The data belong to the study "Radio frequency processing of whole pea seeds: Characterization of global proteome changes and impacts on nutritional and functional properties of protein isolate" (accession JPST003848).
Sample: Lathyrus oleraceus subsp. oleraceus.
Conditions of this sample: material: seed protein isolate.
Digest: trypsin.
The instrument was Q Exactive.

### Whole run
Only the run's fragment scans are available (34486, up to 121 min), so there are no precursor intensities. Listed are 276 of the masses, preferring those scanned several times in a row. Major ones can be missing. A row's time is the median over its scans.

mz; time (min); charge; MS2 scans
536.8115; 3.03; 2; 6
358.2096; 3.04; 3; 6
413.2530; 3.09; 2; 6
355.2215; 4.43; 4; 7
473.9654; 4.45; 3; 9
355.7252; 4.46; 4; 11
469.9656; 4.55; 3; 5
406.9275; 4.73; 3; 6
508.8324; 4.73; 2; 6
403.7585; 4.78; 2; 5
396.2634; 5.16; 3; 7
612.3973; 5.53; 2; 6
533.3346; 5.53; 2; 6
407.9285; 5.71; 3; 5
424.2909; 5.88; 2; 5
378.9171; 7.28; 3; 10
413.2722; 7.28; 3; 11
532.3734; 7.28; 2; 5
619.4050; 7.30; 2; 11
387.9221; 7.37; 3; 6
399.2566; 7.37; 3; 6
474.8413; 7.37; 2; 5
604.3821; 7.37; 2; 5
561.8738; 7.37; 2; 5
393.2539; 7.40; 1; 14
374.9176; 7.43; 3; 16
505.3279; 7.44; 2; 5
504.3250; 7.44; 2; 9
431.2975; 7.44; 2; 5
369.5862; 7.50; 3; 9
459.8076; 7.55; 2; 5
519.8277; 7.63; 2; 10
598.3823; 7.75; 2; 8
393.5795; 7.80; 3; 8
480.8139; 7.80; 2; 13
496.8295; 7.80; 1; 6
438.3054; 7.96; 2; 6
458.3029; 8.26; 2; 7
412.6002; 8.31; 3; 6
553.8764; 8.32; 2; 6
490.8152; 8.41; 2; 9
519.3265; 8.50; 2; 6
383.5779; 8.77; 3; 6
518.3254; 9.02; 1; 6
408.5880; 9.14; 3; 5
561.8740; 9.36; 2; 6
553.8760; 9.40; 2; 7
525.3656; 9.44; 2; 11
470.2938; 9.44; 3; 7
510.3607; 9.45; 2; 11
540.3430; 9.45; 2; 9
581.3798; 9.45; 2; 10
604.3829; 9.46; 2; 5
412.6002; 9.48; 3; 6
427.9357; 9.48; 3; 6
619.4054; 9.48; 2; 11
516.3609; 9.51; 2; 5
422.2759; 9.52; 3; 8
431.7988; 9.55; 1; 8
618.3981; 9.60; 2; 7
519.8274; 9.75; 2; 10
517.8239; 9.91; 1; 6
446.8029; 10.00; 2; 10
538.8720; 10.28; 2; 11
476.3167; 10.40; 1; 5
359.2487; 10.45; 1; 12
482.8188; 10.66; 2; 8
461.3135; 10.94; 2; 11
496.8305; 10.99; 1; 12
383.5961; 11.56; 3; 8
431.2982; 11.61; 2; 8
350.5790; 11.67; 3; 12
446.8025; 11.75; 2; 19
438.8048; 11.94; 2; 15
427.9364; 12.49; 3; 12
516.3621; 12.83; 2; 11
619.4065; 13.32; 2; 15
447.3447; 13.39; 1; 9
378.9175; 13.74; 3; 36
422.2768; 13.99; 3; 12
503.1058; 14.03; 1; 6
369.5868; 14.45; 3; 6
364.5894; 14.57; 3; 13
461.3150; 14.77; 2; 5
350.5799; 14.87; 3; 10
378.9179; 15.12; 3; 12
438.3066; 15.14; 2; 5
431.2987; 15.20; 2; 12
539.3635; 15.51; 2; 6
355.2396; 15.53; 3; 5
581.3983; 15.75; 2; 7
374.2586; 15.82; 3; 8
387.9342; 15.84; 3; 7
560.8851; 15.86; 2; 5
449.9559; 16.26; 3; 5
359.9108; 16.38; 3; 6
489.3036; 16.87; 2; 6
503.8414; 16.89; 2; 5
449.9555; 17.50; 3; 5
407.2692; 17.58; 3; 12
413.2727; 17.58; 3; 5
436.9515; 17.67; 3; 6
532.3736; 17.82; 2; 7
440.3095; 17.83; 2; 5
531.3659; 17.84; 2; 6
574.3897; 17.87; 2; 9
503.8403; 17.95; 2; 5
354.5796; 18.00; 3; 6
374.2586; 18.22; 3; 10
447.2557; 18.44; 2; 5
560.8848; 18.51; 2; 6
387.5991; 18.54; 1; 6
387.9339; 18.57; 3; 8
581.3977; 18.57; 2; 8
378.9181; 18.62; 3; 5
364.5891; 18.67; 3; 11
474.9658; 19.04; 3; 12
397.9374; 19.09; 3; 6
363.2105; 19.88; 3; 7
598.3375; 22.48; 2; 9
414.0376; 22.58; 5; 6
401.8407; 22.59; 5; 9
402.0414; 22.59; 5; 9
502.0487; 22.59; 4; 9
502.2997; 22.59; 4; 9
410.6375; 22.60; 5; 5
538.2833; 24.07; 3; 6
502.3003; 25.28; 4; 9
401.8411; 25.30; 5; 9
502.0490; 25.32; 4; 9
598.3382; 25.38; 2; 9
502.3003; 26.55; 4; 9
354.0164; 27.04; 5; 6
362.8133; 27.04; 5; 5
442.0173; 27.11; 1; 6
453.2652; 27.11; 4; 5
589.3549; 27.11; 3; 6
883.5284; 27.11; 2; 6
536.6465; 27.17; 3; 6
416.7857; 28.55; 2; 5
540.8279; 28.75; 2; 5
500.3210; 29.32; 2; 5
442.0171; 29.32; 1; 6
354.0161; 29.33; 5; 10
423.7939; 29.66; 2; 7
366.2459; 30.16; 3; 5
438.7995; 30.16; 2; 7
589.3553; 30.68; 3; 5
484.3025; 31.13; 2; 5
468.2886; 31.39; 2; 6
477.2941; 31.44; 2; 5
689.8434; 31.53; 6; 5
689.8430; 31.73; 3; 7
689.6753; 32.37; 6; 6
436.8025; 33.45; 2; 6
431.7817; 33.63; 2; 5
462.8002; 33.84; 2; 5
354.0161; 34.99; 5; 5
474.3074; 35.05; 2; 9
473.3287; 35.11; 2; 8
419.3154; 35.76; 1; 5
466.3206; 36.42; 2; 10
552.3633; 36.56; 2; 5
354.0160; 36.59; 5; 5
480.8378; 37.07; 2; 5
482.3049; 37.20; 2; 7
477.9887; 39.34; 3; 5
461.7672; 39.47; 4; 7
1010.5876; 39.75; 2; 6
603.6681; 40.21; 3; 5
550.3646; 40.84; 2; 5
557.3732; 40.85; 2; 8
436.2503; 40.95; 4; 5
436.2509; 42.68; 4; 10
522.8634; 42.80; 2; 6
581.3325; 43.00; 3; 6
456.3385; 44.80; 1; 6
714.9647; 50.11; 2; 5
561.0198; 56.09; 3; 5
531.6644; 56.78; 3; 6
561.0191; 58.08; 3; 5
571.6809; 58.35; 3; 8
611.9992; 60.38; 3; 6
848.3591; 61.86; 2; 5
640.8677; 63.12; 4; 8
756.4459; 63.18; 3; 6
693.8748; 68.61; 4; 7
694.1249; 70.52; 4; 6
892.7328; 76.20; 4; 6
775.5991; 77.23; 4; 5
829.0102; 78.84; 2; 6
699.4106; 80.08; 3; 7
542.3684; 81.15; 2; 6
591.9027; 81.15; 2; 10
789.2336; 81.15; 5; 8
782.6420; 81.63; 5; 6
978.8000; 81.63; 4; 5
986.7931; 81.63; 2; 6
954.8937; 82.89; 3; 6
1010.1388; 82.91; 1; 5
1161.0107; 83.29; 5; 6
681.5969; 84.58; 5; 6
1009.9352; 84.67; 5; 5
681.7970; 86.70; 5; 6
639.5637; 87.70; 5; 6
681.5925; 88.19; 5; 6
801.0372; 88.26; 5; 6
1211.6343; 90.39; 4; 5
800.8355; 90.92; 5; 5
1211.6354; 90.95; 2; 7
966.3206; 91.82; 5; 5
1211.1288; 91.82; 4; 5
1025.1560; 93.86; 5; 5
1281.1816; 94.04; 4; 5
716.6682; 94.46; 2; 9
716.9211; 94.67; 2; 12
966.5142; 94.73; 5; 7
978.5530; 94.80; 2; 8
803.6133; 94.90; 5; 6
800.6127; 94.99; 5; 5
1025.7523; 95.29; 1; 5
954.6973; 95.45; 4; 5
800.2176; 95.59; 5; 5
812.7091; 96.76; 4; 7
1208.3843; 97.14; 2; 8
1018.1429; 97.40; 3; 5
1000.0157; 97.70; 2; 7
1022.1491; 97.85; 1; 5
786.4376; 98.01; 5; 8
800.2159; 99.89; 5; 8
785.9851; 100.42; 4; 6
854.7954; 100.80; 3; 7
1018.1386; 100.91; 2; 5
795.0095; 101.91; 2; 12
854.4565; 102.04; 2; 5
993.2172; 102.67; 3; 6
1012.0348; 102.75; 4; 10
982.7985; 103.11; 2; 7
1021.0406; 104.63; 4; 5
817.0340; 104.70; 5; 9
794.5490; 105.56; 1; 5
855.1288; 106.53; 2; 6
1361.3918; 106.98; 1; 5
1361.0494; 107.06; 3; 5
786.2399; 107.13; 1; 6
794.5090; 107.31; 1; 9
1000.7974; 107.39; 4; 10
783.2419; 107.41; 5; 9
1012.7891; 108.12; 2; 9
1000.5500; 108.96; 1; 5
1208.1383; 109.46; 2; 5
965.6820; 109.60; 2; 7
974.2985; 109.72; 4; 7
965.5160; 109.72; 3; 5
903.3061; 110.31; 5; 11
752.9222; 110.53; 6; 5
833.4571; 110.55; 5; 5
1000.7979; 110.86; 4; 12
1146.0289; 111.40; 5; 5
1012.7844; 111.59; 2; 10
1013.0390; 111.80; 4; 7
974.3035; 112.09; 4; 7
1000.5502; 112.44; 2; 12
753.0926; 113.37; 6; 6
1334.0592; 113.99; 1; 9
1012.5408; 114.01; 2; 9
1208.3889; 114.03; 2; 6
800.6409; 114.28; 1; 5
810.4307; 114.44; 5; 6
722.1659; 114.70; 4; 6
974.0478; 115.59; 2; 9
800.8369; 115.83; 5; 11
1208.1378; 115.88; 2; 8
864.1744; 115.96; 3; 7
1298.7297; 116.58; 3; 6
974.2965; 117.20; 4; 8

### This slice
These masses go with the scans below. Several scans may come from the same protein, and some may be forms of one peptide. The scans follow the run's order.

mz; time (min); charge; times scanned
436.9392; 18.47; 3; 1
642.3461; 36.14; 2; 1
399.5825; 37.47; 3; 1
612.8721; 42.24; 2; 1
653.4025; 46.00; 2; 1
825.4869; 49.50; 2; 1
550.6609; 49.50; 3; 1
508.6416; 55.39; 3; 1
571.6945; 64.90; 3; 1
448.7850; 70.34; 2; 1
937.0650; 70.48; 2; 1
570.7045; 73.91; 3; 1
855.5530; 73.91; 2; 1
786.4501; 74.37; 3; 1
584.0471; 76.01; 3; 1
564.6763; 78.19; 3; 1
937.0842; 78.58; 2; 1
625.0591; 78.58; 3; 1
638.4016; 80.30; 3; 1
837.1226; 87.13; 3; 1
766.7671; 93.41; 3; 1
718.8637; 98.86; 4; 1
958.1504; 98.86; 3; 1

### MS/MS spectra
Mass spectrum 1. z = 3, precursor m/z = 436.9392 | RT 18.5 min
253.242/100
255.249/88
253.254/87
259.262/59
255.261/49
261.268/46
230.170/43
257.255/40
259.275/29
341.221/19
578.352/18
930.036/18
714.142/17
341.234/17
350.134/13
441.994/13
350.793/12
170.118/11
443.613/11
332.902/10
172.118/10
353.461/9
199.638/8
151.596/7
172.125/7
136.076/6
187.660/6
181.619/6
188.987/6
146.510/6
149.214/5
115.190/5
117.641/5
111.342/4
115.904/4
First choice: unidentified

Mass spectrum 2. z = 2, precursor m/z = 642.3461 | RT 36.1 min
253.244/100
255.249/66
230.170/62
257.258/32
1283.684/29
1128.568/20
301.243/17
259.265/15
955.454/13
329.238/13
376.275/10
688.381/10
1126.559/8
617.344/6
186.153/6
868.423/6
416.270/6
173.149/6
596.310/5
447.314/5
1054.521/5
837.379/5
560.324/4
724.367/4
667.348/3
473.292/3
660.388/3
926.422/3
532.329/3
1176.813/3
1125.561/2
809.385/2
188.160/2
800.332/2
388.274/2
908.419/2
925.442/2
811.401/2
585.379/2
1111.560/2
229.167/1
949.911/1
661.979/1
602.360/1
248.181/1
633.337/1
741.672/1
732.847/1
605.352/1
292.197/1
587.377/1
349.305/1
First choice: [+229.1629]-VSGSGAC[+45.9877]AK[+229.1629] - 0.90
Source protein: 60S ribosomal protein L13a-4 (KIW84_034571, A0A9D5B1C1)
Matched peaks: cleaved tag at 230.170 | a1 at 301.243 | b1 at 329.238 | y1 at 376.275 | a2 at 388.274 | b2 at 416.270 | y2 at 447.314 | b3 at 473.292 | a4 at 532.329 | b4 at 560.324 | y3 at 596.310 | b5 at 617.344 | prec-H2O^2 at 633.337 | a6 at 660.388 | y4 at 667.348 | b6 at 688.381 | y5 at 724.367 | a7 at 809.385 | y6 at 811.401 | b7 at 837.379 | y7 at 868.423 | b8 at 908.419 | y8 at 955.454 | prec at 1283.684

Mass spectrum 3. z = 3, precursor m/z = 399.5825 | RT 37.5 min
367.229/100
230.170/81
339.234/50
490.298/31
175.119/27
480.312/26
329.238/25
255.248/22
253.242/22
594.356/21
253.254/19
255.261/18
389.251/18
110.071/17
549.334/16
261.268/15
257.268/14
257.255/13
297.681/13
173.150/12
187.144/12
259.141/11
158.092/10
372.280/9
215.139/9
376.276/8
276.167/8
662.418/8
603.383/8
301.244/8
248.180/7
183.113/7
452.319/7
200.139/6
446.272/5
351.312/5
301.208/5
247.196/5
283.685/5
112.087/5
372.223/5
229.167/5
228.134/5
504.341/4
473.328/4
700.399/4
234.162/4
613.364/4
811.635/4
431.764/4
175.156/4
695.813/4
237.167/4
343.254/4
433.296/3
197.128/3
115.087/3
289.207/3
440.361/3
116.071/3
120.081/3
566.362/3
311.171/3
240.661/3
First choice: (+229.16)-HLNITLTR - 0.99
Source protein: Heat shock 70 kDa protein, mitochondrial (HSP1, P37900)
Matched peaks: imm H at 110.071 | imm R-NH3 at 112.087 | y1-NH3 at 158.092 | y1 at 175.119 | internal IT-CO at 187.144 | internal IT-H2O at 197.128 | internal LN-CO at 200.139 | internal IT at 215.139 | internal LN at 228.134 | cleaved tag at 230.170 | b2^2 at 240.661 | y2-NH3 at 259.141 | y2 at 276.167 | b3^2 at 297.681 | a1 at 339.234 | b1 at 367.229 | y3-NH3 at 372.223 | y3 at 389.251 | a2 at 452.319 | b2 at 480.312 | y4 at 490.298 | a3 at 566.362 | b3 at 594.356 | y5 at 603.383 | y6-NH3 at 700.399

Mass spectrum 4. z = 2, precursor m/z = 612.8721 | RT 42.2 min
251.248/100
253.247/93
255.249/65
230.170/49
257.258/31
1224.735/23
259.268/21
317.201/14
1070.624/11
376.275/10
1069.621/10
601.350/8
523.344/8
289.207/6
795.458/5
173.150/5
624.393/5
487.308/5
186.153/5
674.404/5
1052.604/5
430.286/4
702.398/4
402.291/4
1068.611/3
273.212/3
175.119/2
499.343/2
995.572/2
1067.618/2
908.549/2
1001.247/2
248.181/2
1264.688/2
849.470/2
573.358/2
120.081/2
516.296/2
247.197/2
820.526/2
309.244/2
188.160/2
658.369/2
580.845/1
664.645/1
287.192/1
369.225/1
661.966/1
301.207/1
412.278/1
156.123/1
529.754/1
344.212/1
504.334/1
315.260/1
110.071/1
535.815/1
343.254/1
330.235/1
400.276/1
First choice: (+229.16)-SLGNTFK(+229.16) - 0.90
Source protein: ATP synthase protein MI25 (KIW84_054804, A0A9D4WV95)
Matched peaks: imm F at 120.081 | cleaved tag at 230.170 | a1 at 289.207 | b1 at 317.201 | y1 at 376.275 | a2 at 402.291 | b2-H2O at 412.278 | b2 at 430.286 | b3 at 487.308 | y2 at 523.344 | a4 at 573.358 | b4 at 601.350 | y3 at 624.393 | a5 at 674.404 | b5 at 702.398 | y5 at 795.458 | b6 at 849.470 | y6 at 908.549 | prec at 1224.735

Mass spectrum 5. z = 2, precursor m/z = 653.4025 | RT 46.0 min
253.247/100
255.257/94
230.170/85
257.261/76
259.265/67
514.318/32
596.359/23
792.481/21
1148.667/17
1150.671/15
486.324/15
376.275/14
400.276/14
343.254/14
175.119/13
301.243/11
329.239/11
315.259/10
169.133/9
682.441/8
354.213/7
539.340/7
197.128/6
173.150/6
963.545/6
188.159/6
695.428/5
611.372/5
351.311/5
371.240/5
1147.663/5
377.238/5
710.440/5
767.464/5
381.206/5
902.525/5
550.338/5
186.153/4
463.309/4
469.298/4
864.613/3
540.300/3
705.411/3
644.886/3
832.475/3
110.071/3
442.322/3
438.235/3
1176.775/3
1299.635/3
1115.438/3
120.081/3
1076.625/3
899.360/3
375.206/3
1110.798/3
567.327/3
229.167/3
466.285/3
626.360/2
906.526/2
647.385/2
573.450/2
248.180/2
First choice: (+229.16)-LGNPVGYK(+229.16) - 0.99
Source protein: Amine oxidase (KIW84_053182, A0A9D4WPS3)
Matched peaks: cleaved tag at 230.170 | a1 at 315.259 | b1 at 343.254 | y1 at 376.275 | b2 at 400.276 | a3 at 486.324 | b3 at 514.318 | y2 at 539.340 | y3 at 596.359 | b4 at 611.372 | prec-NH3^2 at 644.886 | a5 at 682.441 | y4 at 695.428 | b5 at 710.440 | b6 at 767.464 | y5 at 792.481 | y6 at 906.526 | y7 at 963.545

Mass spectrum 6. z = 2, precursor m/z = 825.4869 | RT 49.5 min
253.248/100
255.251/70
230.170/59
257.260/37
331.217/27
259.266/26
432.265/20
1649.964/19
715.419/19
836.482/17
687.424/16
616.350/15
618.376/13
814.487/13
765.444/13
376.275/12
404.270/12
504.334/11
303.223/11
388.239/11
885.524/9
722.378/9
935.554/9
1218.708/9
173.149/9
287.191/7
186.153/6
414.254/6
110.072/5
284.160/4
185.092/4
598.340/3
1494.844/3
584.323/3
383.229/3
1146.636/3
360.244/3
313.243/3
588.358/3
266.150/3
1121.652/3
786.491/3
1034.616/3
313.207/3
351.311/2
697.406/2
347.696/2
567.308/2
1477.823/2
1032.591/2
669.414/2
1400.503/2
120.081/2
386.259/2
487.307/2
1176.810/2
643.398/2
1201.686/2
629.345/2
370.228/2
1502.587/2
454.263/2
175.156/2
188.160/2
First choice: (+229.16)-TTPSVVAFNQK(+229.16) - 0.99
Source protein: Heat shock 70 kDa protein, mitochondrial (HSP1, P37900)
Matched peaks: imm F at 120.081 | cleaved tag at 230.170 | internal PSV-H2O at 266.150 | internal PSV at 284.160 | a1 at 303.223 | b1 at 331.217 | y1 at 376.275 | internal PSVV at 383.229 | a2 at 404.270 | b2-H2O at 414.254 | b2 at 432.265 | internal PSVVA at 454.263 | y2-NH3 at 487.307 | y2 at 504.334 | a4 at 588.358 | b4-H2O at 598.340 | b4 at 616.350 | y3 at 618.376 | a5 at 687.424 | b5-H2O at 697.406 | b5 at 715.419 | y4 at 765.444 | a6 at 786.491 | b6 at 814.487 | y5 at 836.482 | b7 at 885.524 | y6 at 935.554 | b8 at 1032.591 | y7 at 1034.616 | y8 at 1121.652 | b9 at 1146.636 | y9-NH3 at 1201.686 | y9 at 1218.708 | prec at 1649.964

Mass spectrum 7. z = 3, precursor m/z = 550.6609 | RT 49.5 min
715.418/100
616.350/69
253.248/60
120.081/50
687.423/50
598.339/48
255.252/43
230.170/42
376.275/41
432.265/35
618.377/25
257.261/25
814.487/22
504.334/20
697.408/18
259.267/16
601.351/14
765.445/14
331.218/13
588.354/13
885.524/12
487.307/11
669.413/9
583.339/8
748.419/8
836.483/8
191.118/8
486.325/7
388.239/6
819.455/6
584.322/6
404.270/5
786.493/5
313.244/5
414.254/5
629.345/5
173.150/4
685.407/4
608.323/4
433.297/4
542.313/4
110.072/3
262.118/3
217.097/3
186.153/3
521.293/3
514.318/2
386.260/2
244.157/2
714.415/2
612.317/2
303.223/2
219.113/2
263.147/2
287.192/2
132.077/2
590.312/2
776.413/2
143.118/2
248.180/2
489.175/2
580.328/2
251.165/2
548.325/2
The same neutral mass as scan 6, at another charge and at about the same time. Recurring here: that scan's b5, b6, b7, y1, y2, y3, y4 and y5.
First choice: (+229.16)-TTPSVVAFNQK(+229.16) - 0.99
Source protein: Heat shock 70 kDa protein, mitochondrial (HSP1, P37900)
Matched peaks: imm F at 120.081 | internal AF-CO at 191.118 | internal AF at 219.113 | cleaved tag at 230.170 | y2-NH3^2 at 244.157 | internal FN at 262.118 | a1 at 303.223 | b1 at 331.218 | y1 at 376.275 | a2 at 404.270 | b2-H2O at 414.254 | b2 at 432.265 | y2-H2O at 486.325 | y2-NH3 at 487.307 | y2 at 504.334 | a4 at 588.354 | b4-H2O at 598.339 | y3-NH3 at 601.351 | b4 at 616.350 | y3 at 618.377 | a5 at 687.423 | b5-H2O at 697.408 | b5 at 715.418 | y4-NH3 at 748.419 | y4 at 765.445 | a6 at 786.493 | b6 at 814.487 | y5-NH3 at 819.455 | y5 at 836.483 | b7 at 885.524

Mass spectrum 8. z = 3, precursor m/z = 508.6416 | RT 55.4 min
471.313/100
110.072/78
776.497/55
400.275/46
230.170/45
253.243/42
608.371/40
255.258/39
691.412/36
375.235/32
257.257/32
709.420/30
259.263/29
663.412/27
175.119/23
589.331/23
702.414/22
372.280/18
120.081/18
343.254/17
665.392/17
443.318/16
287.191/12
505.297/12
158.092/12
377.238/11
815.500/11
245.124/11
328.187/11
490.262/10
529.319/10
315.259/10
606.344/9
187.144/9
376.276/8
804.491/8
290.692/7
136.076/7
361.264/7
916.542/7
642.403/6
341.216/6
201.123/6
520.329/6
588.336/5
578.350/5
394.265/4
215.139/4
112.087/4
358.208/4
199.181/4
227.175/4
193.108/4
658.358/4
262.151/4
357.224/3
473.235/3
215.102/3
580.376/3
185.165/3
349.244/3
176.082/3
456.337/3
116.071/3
First choice: (+229.16)-GIAHTLIVDLSR - 0.99
Source protein: Amine oxidase (KIW84_053182, A0A9D4WPS3)
Matched peaks: imm H at 110.072 | imm R-NH3 at 112.087 | y1-NH3 at 158.092 | y1 at 175.119 | internal TL-CO at 187.144 | internal LI-CO at 199.181 | internal LS at 201.123 | internal VD at 215.102 | internal TL at 215.139 | internal LI at 227.175 | cleaved tag at 230.170 | y2-NH3 at 245.124 | y2 at 262.151 | b1 at 287.191 | internal IVD at 328.187 | y3-H2O at 357.224 | y3-NH3 at 358.208 | a2 at 372.280 | y3 at 375.235 | b2 at 400.275 | a3 at 443.318 | b3 at 471.313 | y4-NH3 at 473.235 | y4 at 490.262 | a4 at 580.376 | y5 at 589.331 | b4 at 608.371 | b5-H2O at 691.412 | y6 at 702.414 | b5 at 709.420 | b6-H2O at 804.491 | y7 at 815.500 | y8 at 916.542

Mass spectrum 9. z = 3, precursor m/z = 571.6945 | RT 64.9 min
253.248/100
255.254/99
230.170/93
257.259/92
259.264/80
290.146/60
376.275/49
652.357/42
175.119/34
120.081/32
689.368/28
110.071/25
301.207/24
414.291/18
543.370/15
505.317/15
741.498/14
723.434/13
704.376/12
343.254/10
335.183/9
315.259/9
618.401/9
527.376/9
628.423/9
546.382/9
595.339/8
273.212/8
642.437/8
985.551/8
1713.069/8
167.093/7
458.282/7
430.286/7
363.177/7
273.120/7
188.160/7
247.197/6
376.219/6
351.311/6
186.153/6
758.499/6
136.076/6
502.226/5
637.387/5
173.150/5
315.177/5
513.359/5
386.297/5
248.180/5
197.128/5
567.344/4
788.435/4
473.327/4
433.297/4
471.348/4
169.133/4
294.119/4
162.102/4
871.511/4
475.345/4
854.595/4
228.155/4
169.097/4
First choice: (+229.16)-LDHGVLLVGFGK(+229.16) - 0.80; something else - 0.20
Source protein: Cysteine proteinase 15A (P25804), if the peptide is right
Matched peaks: imm H at 110.071 | imm F at 120.081 | cleaved tag at 230.170 | a1 at 315.259 | b1 at 343.254 | b5^2 at 376.219 | y1 at 376.275 | a2 at 430.286 | y2 at 433.297 | b2 at 458.282 | b9^2 at 567.344 | b3 at 595.339 | y4 at 637.387 | b4 at 652.357

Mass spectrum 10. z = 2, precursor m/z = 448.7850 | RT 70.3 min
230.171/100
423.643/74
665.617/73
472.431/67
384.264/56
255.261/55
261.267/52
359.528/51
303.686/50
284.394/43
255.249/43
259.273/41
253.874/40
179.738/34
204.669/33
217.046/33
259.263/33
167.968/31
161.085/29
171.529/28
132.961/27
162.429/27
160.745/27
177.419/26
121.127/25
First choice: no confident match

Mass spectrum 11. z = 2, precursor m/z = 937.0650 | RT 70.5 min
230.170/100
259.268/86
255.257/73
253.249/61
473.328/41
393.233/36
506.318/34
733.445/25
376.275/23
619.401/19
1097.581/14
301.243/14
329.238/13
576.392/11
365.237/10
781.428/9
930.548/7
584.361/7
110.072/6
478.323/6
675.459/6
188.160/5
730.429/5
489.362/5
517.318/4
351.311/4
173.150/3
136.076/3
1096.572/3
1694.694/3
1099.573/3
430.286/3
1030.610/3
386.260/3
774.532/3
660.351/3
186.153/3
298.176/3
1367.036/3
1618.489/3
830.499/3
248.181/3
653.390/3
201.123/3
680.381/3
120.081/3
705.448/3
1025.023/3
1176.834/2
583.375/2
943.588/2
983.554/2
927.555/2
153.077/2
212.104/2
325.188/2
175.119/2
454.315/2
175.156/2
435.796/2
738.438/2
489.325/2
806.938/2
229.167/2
First choice: (+229.16)-YLINPISLEQPK(+229.16) - 0.99
Source protein: Amine oxidase (KIW84_053182, A0A9D4WPS3)
Matched peaks: imm Y at 136.076 | cleaved tag at 230.170 | internal PIS at 298.176 | internal INP at 325.188 | a1 at 365.237 | y1 at 376.275 | b1 at 393.233 | y2 at 473.328 | a2 at 478.323 | b2 at 506.318 | y3-H2O at 583.375 | y3-NH3 at 584.361 | b3 at 619.401 | a4 at 705.448 | y4 at 730.429 | b4 at 733.445 | b5 at 830.499 | y6 at 930.548 | b6 at 943.588 | b7 at 1030.610

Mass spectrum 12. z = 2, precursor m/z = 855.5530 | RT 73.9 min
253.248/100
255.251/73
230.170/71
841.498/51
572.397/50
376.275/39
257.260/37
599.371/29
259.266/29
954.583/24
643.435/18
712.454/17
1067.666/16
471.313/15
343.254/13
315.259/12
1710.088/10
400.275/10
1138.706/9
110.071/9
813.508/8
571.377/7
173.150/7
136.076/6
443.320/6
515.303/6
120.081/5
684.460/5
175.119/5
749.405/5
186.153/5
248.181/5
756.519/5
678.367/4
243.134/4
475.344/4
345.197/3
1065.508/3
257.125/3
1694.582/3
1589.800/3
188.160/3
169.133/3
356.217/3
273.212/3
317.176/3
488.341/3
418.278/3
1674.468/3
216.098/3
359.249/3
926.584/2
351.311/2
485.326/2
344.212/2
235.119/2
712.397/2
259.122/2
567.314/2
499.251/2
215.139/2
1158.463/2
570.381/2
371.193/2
First choice: (+229.16)-LGAQLEILAPVK(+229.16) - 0.99
Source protein: a variant or close relative of 60S ribosomal protein L13a-4 (KIW84_034571, A0A9D5B1C1)
Matched peaks: internal LE-CO at 215.139 | cleaved tag at 230.170 | internal LE at 243.134 | internal GAQ at 257.125 | a1 at 315.259 | b1 at 343.254 | internal LEI at 356.217 | y1-NH3 at 359.249 | internal QLE at 371.193 | y1 at 376.275 | b2 at 400.275 | a3 at 443.320 | b3 at 471.313 | y2 at 475.344 | a4 at 571.377 | y3 at 572.397 | b4 at 599.371 | y4 at 643.435 | a5 at 684.460 | b5 at 712.454 | y5 at 756.519 | a6 at 813.508 | b6 at 841.498 | a7 at 926.584 | b7 at 954.583 | b8 at 1067.666 | b9 at 1138.706 | prec at 1710.088

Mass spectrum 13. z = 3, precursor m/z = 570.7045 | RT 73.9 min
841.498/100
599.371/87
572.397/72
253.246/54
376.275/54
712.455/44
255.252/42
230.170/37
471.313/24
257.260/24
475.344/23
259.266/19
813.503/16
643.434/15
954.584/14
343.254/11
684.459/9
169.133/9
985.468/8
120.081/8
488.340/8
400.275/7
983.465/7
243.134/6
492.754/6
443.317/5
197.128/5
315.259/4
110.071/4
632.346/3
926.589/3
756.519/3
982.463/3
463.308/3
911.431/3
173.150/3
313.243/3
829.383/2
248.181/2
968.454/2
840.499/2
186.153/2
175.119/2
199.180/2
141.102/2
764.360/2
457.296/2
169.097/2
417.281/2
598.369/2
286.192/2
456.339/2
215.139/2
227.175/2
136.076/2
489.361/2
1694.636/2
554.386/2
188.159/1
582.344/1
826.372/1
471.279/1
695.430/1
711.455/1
Same neutral mass as scan 12, in a different charge state and at about the same time. Recurring here: that scan's b5, b6, b7, y1, y2, y3, y4 and y5.
First choice: (+229.16)-LGAQLEILAPVK(+229.16) - 0.99
Source protein: a variant or close relative of 60S ribosomal protein L13a-4 (KIW84_034571, A0A9D5B1C1)
Matched peaks: internal AP-CO at 141.102 | internal AP at 169.097 | internal PV-CO at 169.133 | internal PV at 197.128 | internal IL-CO at 199.180 | internal LE-CO at 215.139 | internal IL at 227.175 | cleaved tag at 230.170 | internal LE at 243.134 | a1 at 315.259 | b1 at 343.254 | y1 at 376.275 | b2 at 400.275 | a3 at 443.317 | b3 at 471.313 | y2 at 475.344 | y3-H2O at 554.386 | y3 at 572.397 | b4-NH3 at 582.344 | b4 at 599.371 | y4 at 643.434 | a5 at 684.459 | b5-NH3 at 695.430 | b5 at 712.455 | y5 at 756.519 | a6 at 813.503 | b6 at 841.498 | a7 at 926.589 | b7 at 954.584

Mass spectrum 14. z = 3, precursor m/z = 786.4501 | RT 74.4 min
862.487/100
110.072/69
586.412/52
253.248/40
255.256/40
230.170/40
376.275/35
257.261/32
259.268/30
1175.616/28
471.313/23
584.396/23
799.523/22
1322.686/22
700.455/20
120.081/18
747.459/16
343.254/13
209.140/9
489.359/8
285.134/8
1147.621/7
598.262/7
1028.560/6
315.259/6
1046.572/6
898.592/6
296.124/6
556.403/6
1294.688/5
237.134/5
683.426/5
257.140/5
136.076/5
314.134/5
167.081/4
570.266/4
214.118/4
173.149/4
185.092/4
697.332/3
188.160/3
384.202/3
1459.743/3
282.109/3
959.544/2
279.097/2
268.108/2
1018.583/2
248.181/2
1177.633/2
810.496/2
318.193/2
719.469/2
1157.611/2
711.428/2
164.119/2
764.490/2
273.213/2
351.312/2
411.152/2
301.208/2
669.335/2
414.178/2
First choice: (+229.16)-LQLYDPSEFHVVNPLK(+229.16) - 0.99
Source protein: Amine oxidase (KIW84_053182, A0A9D4WPS3)
Matched peaks: imm H at 110.072 | imm F at 120.081 | imm Y at 136.076 | internal PS-H2O at 167.081 | internal PS at 185.092 | internal HV-CO at 209.140 | internal VN at 214.118 | cleaved tag at 230.170 | internal HV at 237.134 | internal FH-CO at 257.140 | internal YD at 279.097 | internal FH at 285.134 | internal PSE-H2O at 296.124 | internal PSE at 314.134 | a1 at 315.259 | b1 at 343.254 | y1 at 376.275 | internal FHV at 384.202 | internal EFH at 414.178 | b2 at 471.313 | y2 at 489.359 | a3 at 556.403 | b3 at 584.396 | y3 at 586.412 | internal PSEFH at 598.262 | y4-NH3 at 683.426 | internal PSEFHV at 697.332 | y4 at 700.455 | a4 at 719.469 | b4 at 747.459 | y5 at 799.523 | b5 at 862.487 | y6 at 898.592 | b6 at 959.544 | a7 at 1018.583 | b7-H2O at 1028.560 | b7 at 1046.572 | a8 at 1147.621 | b8-H2O at 1157.611 | b8 at 1175.616 | a9 at 1294.688 | b9 at 1322.686 | b10 at 1459.743

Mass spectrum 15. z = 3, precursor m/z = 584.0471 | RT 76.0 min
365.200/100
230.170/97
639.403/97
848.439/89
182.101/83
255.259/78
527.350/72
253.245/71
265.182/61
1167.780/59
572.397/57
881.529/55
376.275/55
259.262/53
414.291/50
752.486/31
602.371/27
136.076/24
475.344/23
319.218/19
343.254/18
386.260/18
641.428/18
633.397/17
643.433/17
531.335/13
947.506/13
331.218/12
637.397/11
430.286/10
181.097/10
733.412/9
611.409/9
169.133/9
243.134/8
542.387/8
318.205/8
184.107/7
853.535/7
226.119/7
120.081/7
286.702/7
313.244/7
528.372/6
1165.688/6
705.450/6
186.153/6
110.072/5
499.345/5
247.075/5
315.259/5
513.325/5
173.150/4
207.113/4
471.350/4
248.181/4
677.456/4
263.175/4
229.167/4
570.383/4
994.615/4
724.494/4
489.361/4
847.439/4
First choice: (+229.16)-LAPQLEILAPVK(+229.16) - 0.99
Source protein: 60S ribosomal protein L13a-4 (KIW84_034571, A0A9D5B1C1)
Matched peaks: cleaved tag at 230.170 | y3^2 at 286.702 | a1 at 315.259 | b1 at 343.254 | y1 at 376.275 | b2 at 414.291 | y2 at 475.344 | y3 at 572.397 | a4 at 611.409 | b4 at 639.403 | y4 at 643.433 | a5 at 724.494 | b5 at 752.486 | a6 at 853.535 | b6 at 881.529 | b7 at 994.615

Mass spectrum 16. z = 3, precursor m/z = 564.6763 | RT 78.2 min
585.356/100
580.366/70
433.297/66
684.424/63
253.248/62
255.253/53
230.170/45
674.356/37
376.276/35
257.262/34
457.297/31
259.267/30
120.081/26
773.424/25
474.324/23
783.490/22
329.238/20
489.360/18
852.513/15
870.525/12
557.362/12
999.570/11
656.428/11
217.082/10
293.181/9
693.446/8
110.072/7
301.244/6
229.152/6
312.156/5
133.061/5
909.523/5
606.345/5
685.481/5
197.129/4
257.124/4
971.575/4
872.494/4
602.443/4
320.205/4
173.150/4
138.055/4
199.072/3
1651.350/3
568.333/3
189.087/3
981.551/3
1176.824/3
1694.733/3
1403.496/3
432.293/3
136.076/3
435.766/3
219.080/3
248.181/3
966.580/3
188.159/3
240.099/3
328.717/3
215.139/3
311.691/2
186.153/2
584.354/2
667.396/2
First choice: (+229.16)-VQQVVSEIFGK(+229.16) - 0.99
Source protein: Heat shock 70 kDa protein, mitochondrial (HSP1, P37900)
Matched peaks: imm F at 120.081 | internal SE-CO at 189.087 | internal SE-H2O at 199.072 | internal SE at 217.082 | cleaved tag at 230.170 | internal QQ at 257.124 | a1 at 301.244 | b1 at 329.238 | y1 at 376.276 | y2 at 433.297 | b2 at 457.297 | a3 at 557.362 | b3-NH3 at 568.333 | y3 at 580.366 | b3 at 585.356 | a4 at 656.428 | b4-NH3 at 667.396 | b4 at 684.424 | y4 at 693.446 | b5 at 783.490 | b6-H2O at 852.513 | b6 at 870.525 | y6 at 909.523 | a7 at 971.575 | b7-H2O at 981.551 | b7 at 999.570

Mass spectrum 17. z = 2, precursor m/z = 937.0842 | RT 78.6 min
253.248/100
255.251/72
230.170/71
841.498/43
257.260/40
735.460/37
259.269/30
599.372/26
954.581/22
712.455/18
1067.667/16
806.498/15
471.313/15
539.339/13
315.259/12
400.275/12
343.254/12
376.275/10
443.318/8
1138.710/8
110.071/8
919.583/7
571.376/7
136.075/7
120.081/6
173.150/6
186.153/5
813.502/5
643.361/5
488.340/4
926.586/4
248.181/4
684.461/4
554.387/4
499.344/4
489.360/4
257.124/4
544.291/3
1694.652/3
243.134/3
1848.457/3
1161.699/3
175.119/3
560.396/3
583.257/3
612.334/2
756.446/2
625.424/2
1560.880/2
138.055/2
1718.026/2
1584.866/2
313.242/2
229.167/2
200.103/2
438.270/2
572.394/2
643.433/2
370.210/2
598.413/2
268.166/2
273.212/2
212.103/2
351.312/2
Compared with scan 13, the neutral mass is about 163.06 Da heavier. Recurring here: that scan's b1, b2, b3, b4, b5, b6 and b7. Moved by the same mass: scan 13's y1 to 539.339 (y2 here), y3 to 735.460 (y4 here), y4 to 806.498 (y5 here), y5 to 919.583 (y6 here).
First choice: (+229.16)-LGAQLEILAPVK(+229.16)Y - 0.99
Source protein: a variant or close relative of 60S ribosomal protein L13a-4 (KIW84_034571, A0A9D5B1C1)
Matched peaks: imm Y at 136.075 | cleaved tag at 230.170 | internal GAQ at 257.124 | internal APV at 268.166 | a1 at 315.259 | b1 at 343.254 | internal GAQL at 370.210 | b2 at 400.275 | a3 at 443.318 | b3 at 471.313 | y2 at 539.339 | internal PVK(+229.16) at 554.387 | a4 at 571.376 | b4 at 599.372 | internal APVK(+229.16) at 625.424 | a5 at 684.461 | b5 at 712.455 | y4 at 735.460 | y5 at 806.498 | a6 at 813.502 | b6 at 841.498 | y6 at 919.583 | a7 at 926.586 | b7 at 954.581 | b8 at 1067.667 | b9 at 1138.710 | y8 at 1161.699

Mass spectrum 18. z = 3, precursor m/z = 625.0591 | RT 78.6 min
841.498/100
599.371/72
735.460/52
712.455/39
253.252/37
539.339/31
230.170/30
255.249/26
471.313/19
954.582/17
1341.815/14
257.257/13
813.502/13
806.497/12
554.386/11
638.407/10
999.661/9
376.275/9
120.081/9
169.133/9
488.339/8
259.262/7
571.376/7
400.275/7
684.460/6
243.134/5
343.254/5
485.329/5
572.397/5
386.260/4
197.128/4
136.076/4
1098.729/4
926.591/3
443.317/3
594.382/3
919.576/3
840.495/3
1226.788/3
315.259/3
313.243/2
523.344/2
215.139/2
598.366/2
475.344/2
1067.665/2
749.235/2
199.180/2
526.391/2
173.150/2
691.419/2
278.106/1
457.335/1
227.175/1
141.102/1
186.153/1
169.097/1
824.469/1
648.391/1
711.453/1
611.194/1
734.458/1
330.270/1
Same neutral mass as scan 17, in a different charge state and at about the same time. Shared peaks include scan 17's b5, b6, b7, b8, y2, y4, y5 and y6.
First choice: (+229.16)-LGAQLEILAPVK(+229.16)Y - 0.99
Source protein: a variant or close relative of 60S ribosomal protein L13a-4 (KIW84_034571, A0A9D5B1C1)
Matched peaks: imm Y at 136.076 | internal AP-CO at 141.102 | internal AP at 169.097 | internal PV-CO at 169.133 | internal PV at 197.128 | internal IL-CO at 199.180 | internal LE-CO at 215.139 | internal IL at 227.175 | cleaved tag at 230.170 | internal LE at 243.134 | a1 at 315.259 | b1 at 343.254 | b2 at 400.275 | a3 at 443.317 | internal VK(+229.16) at 457.335 | b3 at 471.313 | y2 at 539.339 | internal PVK(+229.16) at 554.386 | a4 at 571.376 | b4 at 599.371 | y3 at 638.407 | a5 at 684.460 | b5 at 712.455 | y4 at 735.460 | y5 at 806.497 | a6 at 813.502 | b6-NH3 at 824.469 | b6 at 841.498 | y6 at 919.576 | a7 at 926.591 | b7 at 954.582 | b8 at 1067.665

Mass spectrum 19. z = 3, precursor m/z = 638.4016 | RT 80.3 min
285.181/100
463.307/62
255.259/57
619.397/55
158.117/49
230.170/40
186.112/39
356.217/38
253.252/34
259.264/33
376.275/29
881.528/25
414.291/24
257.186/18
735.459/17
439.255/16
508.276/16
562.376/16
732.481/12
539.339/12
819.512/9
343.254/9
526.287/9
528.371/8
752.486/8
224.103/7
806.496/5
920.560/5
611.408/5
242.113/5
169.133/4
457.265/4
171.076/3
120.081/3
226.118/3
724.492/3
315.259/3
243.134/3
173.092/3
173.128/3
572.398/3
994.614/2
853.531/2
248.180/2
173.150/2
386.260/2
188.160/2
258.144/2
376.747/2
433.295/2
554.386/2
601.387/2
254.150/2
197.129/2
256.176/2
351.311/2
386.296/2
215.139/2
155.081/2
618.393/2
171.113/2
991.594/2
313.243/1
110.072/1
Relative to scan 15, this peptide measures about 163.06 Da heavier. Shared peaks include scan 15's b1, b2, b5, b6 and b7. Moved by the same mass: scan 15's y1 to 539.339 (y2 here), y3 to 735.459 (y4 here), y4 to 806.496 (y5 here).
First choice: (+229.16)-LAPQLEILAPVK(+229.16)Y - 0.90
Source protein: 60S ribosomal protein L13a-4 (KIW84_034571, A0A9D5B1C1)
Matched peaks: cleaved tag at 230.170 | a1 at 315.259 | b1 at 343.254 | a2 at 386.296 | b2 at 414.291 | y2 at 539.339 | a5 at 724.492 | y4 at 735.459 | b5 at 752.486 | y5 at 806.496 | a6 at 853.531 | b6 at 881.528 | b7 at 994.614

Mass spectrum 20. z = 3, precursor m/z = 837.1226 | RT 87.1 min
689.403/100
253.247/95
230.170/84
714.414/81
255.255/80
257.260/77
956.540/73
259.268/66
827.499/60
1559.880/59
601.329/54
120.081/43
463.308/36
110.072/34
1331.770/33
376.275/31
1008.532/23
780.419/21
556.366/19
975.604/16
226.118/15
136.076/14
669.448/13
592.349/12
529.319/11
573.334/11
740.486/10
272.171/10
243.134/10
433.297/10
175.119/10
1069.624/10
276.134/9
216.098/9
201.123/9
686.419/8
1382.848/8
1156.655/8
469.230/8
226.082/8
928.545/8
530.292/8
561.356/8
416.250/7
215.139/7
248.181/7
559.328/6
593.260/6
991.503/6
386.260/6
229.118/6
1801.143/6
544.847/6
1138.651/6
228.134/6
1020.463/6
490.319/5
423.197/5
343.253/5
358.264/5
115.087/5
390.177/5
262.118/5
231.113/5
First choice: (+229.16)-WGGALLELSQFQNFPESK(+229.16) - 0.99
Source protein: Mitochondrial import receptor subunit tom20 (KIW84_012257, A0A9D5GWG0)
Matched peaks: imm F at 120.081 | cleaved tag at 230.170 | y1-H2O at 358.264 | y1 at 376.275 | internal FQN at 390.177 | b1 at 416.250 | y2 at 463.308 | b3 at 530.292 | a4 at 573.334 | y3 at 592.349 | b4 at 601.329 | a5 at 686.419 | y4 at 689.403 | b5 at 714.414 | b6 at 827.499 | a7 at 928.545 | b7 at 956.540 | b8 at 1069.624 | b9-H2O at 1138.651 | b9 at 1156.655

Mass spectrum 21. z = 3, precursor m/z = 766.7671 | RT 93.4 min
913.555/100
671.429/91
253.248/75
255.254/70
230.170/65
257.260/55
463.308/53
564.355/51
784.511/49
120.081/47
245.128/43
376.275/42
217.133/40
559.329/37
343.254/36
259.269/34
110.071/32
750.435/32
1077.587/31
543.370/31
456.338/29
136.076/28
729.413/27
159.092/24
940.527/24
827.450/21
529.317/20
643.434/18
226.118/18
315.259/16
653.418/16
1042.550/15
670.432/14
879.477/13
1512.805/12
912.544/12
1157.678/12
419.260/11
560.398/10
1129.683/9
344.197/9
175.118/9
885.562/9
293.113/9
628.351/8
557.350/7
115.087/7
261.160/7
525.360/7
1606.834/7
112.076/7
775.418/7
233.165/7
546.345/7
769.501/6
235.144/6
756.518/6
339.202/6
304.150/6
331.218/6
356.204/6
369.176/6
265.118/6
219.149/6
First choice: (+229.16)-ILSQIEPFVYEWTSK(+229.16) - 0.99
Source protein: D-2-hydroxyglutarate dehydrogenase (KIW84_024547, A0A9D5BCG0)
Matched peaks: imm F at 120.081 | imm Y at 136.076 | imm W at 159.092 | internal PF-CO at 217.133 | cleaved tag at 230.170 | internal PF at 245.128 | internal YE-CO at 265.118 | internal YE at 293.113 | a1 at 315.259 | b1 at 343.254 | internal PFV at 344.197 | y1 at 376.275 | b2 at 456.338 | y2 at 463.308 | b3-H2O at 525.360 | b3 at 543.370 | y3-H2O at 546.345 | y3 at 564.355 | a4 at 643.434 | b4-H2O at 653.418 | b4 at 671.429 | y4 at 750.435 | a5 at 756.518 | b5 at 784.511 | y5 at 879.477 | a6 at 885.562 | b6 at 913.555 | y6 at 1042.550 | a8 at 1129.683 | b8 at 1157.678

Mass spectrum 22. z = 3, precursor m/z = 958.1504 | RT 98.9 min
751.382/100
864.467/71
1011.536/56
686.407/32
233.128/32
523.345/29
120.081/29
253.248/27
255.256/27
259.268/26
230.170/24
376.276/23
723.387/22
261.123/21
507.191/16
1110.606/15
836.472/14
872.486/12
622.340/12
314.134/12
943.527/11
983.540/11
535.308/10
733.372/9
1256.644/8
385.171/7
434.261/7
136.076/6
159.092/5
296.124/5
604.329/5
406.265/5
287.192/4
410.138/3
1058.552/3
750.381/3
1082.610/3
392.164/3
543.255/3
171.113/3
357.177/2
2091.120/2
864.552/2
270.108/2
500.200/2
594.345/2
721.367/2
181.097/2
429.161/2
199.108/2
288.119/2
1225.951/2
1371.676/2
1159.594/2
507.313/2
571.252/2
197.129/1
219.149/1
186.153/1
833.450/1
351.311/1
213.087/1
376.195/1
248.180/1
First choice: (+229.16)-GFTSELFVPYMDPTDAWYFK(+229.16) - 0.99
Source protein: Amine oxidase (KIW84_053182, A0A9D4WPS3)
Matched peaks: imm F at 120.081 | imm Y at 136.076 | imm W at 159.092 | internal PT-CO at 171.113 | internal PT-H2O at 181.097 | internal VP at 197.129 | internal PT at 199.108 | internal DP at 213.087 | cleaved tag at 230.170 | internal PY-CO at 233.128 | internal PY at 261.123 | internal TDA-H2O at 270.108 | b1 at 287.192 | internal TDA at 288.119 | internal DPT-H2O at 296.124 | internal DPT at 314.134 | y1 at 376.276 | internal PTDA at 385.171 | internal PYM at 392.164 | a2 at 406.265 | internal YMD at 410.138 | internal DPTD at 429.161 | b2 at 434.261 | internal PYMD at 507.191 | a3 at 507.313 | y2 at 523.345 | b3 at 535.308 | internal PTDAW at 571.252 | a4 at 594.345 | b4-H2O at 604.329 | b4 at 622.340 | y3 at 686.407 | a5 at 723.387 | b5-H2O at 733.372 | b5 at 751.382 | a6 at 836.472 | b6 at 864.467 | y4 at 872.486 | y5 at 943.527 | a7 at 983.540 | b7 at 1011.536 | y6 at 1058.552 | a8 at 1082.610 | b8 at 1110.606 | y7 at 1159.594 | y8 at 1256.644 | y9 at 1371.676

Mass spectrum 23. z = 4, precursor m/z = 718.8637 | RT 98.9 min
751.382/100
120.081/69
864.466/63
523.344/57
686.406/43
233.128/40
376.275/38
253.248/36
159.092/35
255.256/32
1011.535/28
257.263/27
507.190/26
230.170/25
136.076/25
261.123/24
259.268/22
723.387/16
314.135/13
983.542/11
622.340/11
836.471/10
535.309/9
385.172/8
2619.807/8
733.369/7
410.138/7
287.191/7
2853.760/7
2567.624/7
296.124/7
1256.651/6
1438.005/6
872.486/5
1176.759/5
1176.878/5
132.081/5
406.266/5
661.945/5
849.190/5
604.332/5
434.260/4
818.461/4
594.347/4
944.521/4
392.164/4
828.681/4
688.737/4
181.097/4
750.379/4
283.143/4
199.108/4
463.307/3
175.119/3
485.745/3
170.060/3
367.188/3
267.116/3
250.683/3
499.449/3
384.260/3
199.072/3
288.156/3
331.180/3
Same neutral mass as scan 22, in a different charge state and at about the same time. Recurring here: that scan's b5, b6, b7, y1, y2, y3, y4 and y8.
First choice: (+229.16)-GFTSELFVPYMDPTDAWYFK(+229.16) - 0.99
Source protein: Amine oxidase (KIW84_053182, A0A9D4WPS3)
Matched peaks: imm F at 120.081 | imm Y at 136.076 | imm W at 159.092 | internal PT-H2O at 181.097 | internal PT at 199.108 | cleaved tag at 230.170 | internal PY-CO at 233.128 | internal PY at 261.123 | b1 at 287.191 | internal DPT-H2O at 296.124 | internal DPT at 314.135 | y1 at 376.275 | internal PTDA at 385.172 | internal PYM at 392.164 | a2 at 406.266 | internal YMD at 410.138 | b2 at 434.260 | internal PYMD at 507.190 | y2 at 523.344 | b3 at 535.309 | a4 at 594.347 | b4-H2O at 604.332 | b4 at 622.340 | y3 at 686.406 | a5 at 723.387 | b5-H2O at 733.369 | b5 at 751.382 | a6 at 836.471 | b6 at 864.466 | y4 at 872.486 | a7 at 983.542 | b7 at 1011.535 | y8 at 1256.651

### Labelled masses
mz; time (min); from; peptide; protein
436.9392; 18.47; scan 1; not assigned; -
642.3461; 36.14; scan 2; [+229.1629]-VSGSGAC[+45.9877]AK[+229.1629]; 60S ribosomal protein L13a-4 (A0A9D5B1C1)
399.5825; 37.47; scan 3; (+229.16)-HLNITLTR; HSP1
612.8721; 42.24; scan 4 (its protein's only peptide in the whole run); (+229.16)-SLGNTFK(+229.16); ATP synthase protein MI25 (A0A9D4WV95) (rests on one peptide)
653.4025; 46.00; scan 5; (+229.16)-LGNPVGYK(+229.16); Amine oxidase (A0A9D4WPS3)
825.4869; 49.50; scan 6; (+229.16)-TTPSVVAFNQK(+229.16); HSP1
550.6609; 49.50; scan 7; (+229.16)-TTPSVVAFNQK(+229.16); HSP1
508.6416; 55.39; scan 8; (+229.16)-GIAHTLIVDLSR; Amine oxidase (A0A9D4WPS3)
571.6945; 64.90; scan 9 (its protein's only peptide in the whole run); (+229.16)-LDHGVLLVGFGK(+229.16) (uncertain); Cysteine proteinase 15A (P25804), if the peptide is right (rests on one peptide)
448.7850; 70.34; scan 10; not assigned; -
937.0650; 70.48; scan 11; (+229.16)-YLINPISLEQPK(+229.16); Amine oxidase (A0A9D4WPS3)
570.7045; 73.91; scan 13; (+229.16)-LGAQLEILAPVK(+229.16); a variant or close relative of 60S ribosomal protein L13a-4 (A0A9D5B1C1)
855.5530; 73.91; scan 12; (+229.16)-LGAQLEILAPVK(+229.16); a variant or close relative of 60S ribosomal protein L13a-4 (A0A9D5B1C1)
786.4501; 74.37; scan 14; (+229.16)-LQLYDPSEFHVVNPLK(+229.16); Amine oxidase (A0A9D4WPS3)
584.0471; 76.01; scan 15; (+229.16)-LAPQLEILAPVK(+229.16); 60S ribosomal protein L13a-4 (A0A9D5B1C1)
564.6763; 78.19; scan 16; (+229.16)-VQQVVSEIFGK(+229.16); HSP1
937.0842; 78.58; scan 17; (+229.16)-LGAQLEILAPVK(+229.16)Y; a variant or close relative of 60S ribosomal protein L13a-4 (A0A9D5B1C1)
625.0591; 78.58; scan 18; (+229.16)-LGAQLEILAPVK(+229.16)Y; a variant or close relative of 60S ribosomal protein L13a-4 (A0A9D5B1C1)
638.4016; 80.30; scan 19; (+229.16)-LAPQLEILAPVK(+229.16)Y; 60S ribosomal protein L13a-4 (A0A9D5B1C1)
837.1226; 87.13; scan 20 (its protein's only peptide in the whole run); (+229.16)-WGGALLELSQFQNFPESK(+229.16); Mitochondrial import receptor subunit tom20 (A0A9D5GWG0) (rests on one peptide)
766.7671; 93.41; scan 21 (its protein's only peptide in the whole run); (+229.16)-ILSQIEPFVYEWTSK(+229.16); D-2-hydroxyglutarate dehydrogenase (A0A9D5BCG0) (rests on one peptide)
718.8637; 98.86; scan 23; (+229.16)-GFTSELFVPYMDPTDAWYFK(+229.16); Amine oxidase (A0A9D4WPS3)
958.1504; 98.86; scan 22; (+229.16)-GFTSELFVPYMDPTDAWYFK(+229.16); Amine oxidase (A0A9D4WPS3)

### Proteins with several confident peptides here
- Scans 2, 12, 13, 15, 17, 18 and 19: 5 peptides of 60S ribosomal protein L13a-4 (KIW84_034571, A0A9D5B1C1) or of its close relatives.
- Scans 3, 6, 7 and 16: 3 peptides of Heat shock 70 kDa protein, mitochondrial (HSP1, P37900). These scans cover residues 85-95, 339-346 and 393-403 of its 675 residues.
- Scans 5, 8, 11, 14, 22 and 23: 5 peptides of Amine oxidase (KIW84_053182, A0A9D4WPS3). These scans cover residues 145-156, 291-302, 352-371, 577-592 and 596-603 of its 732 residues.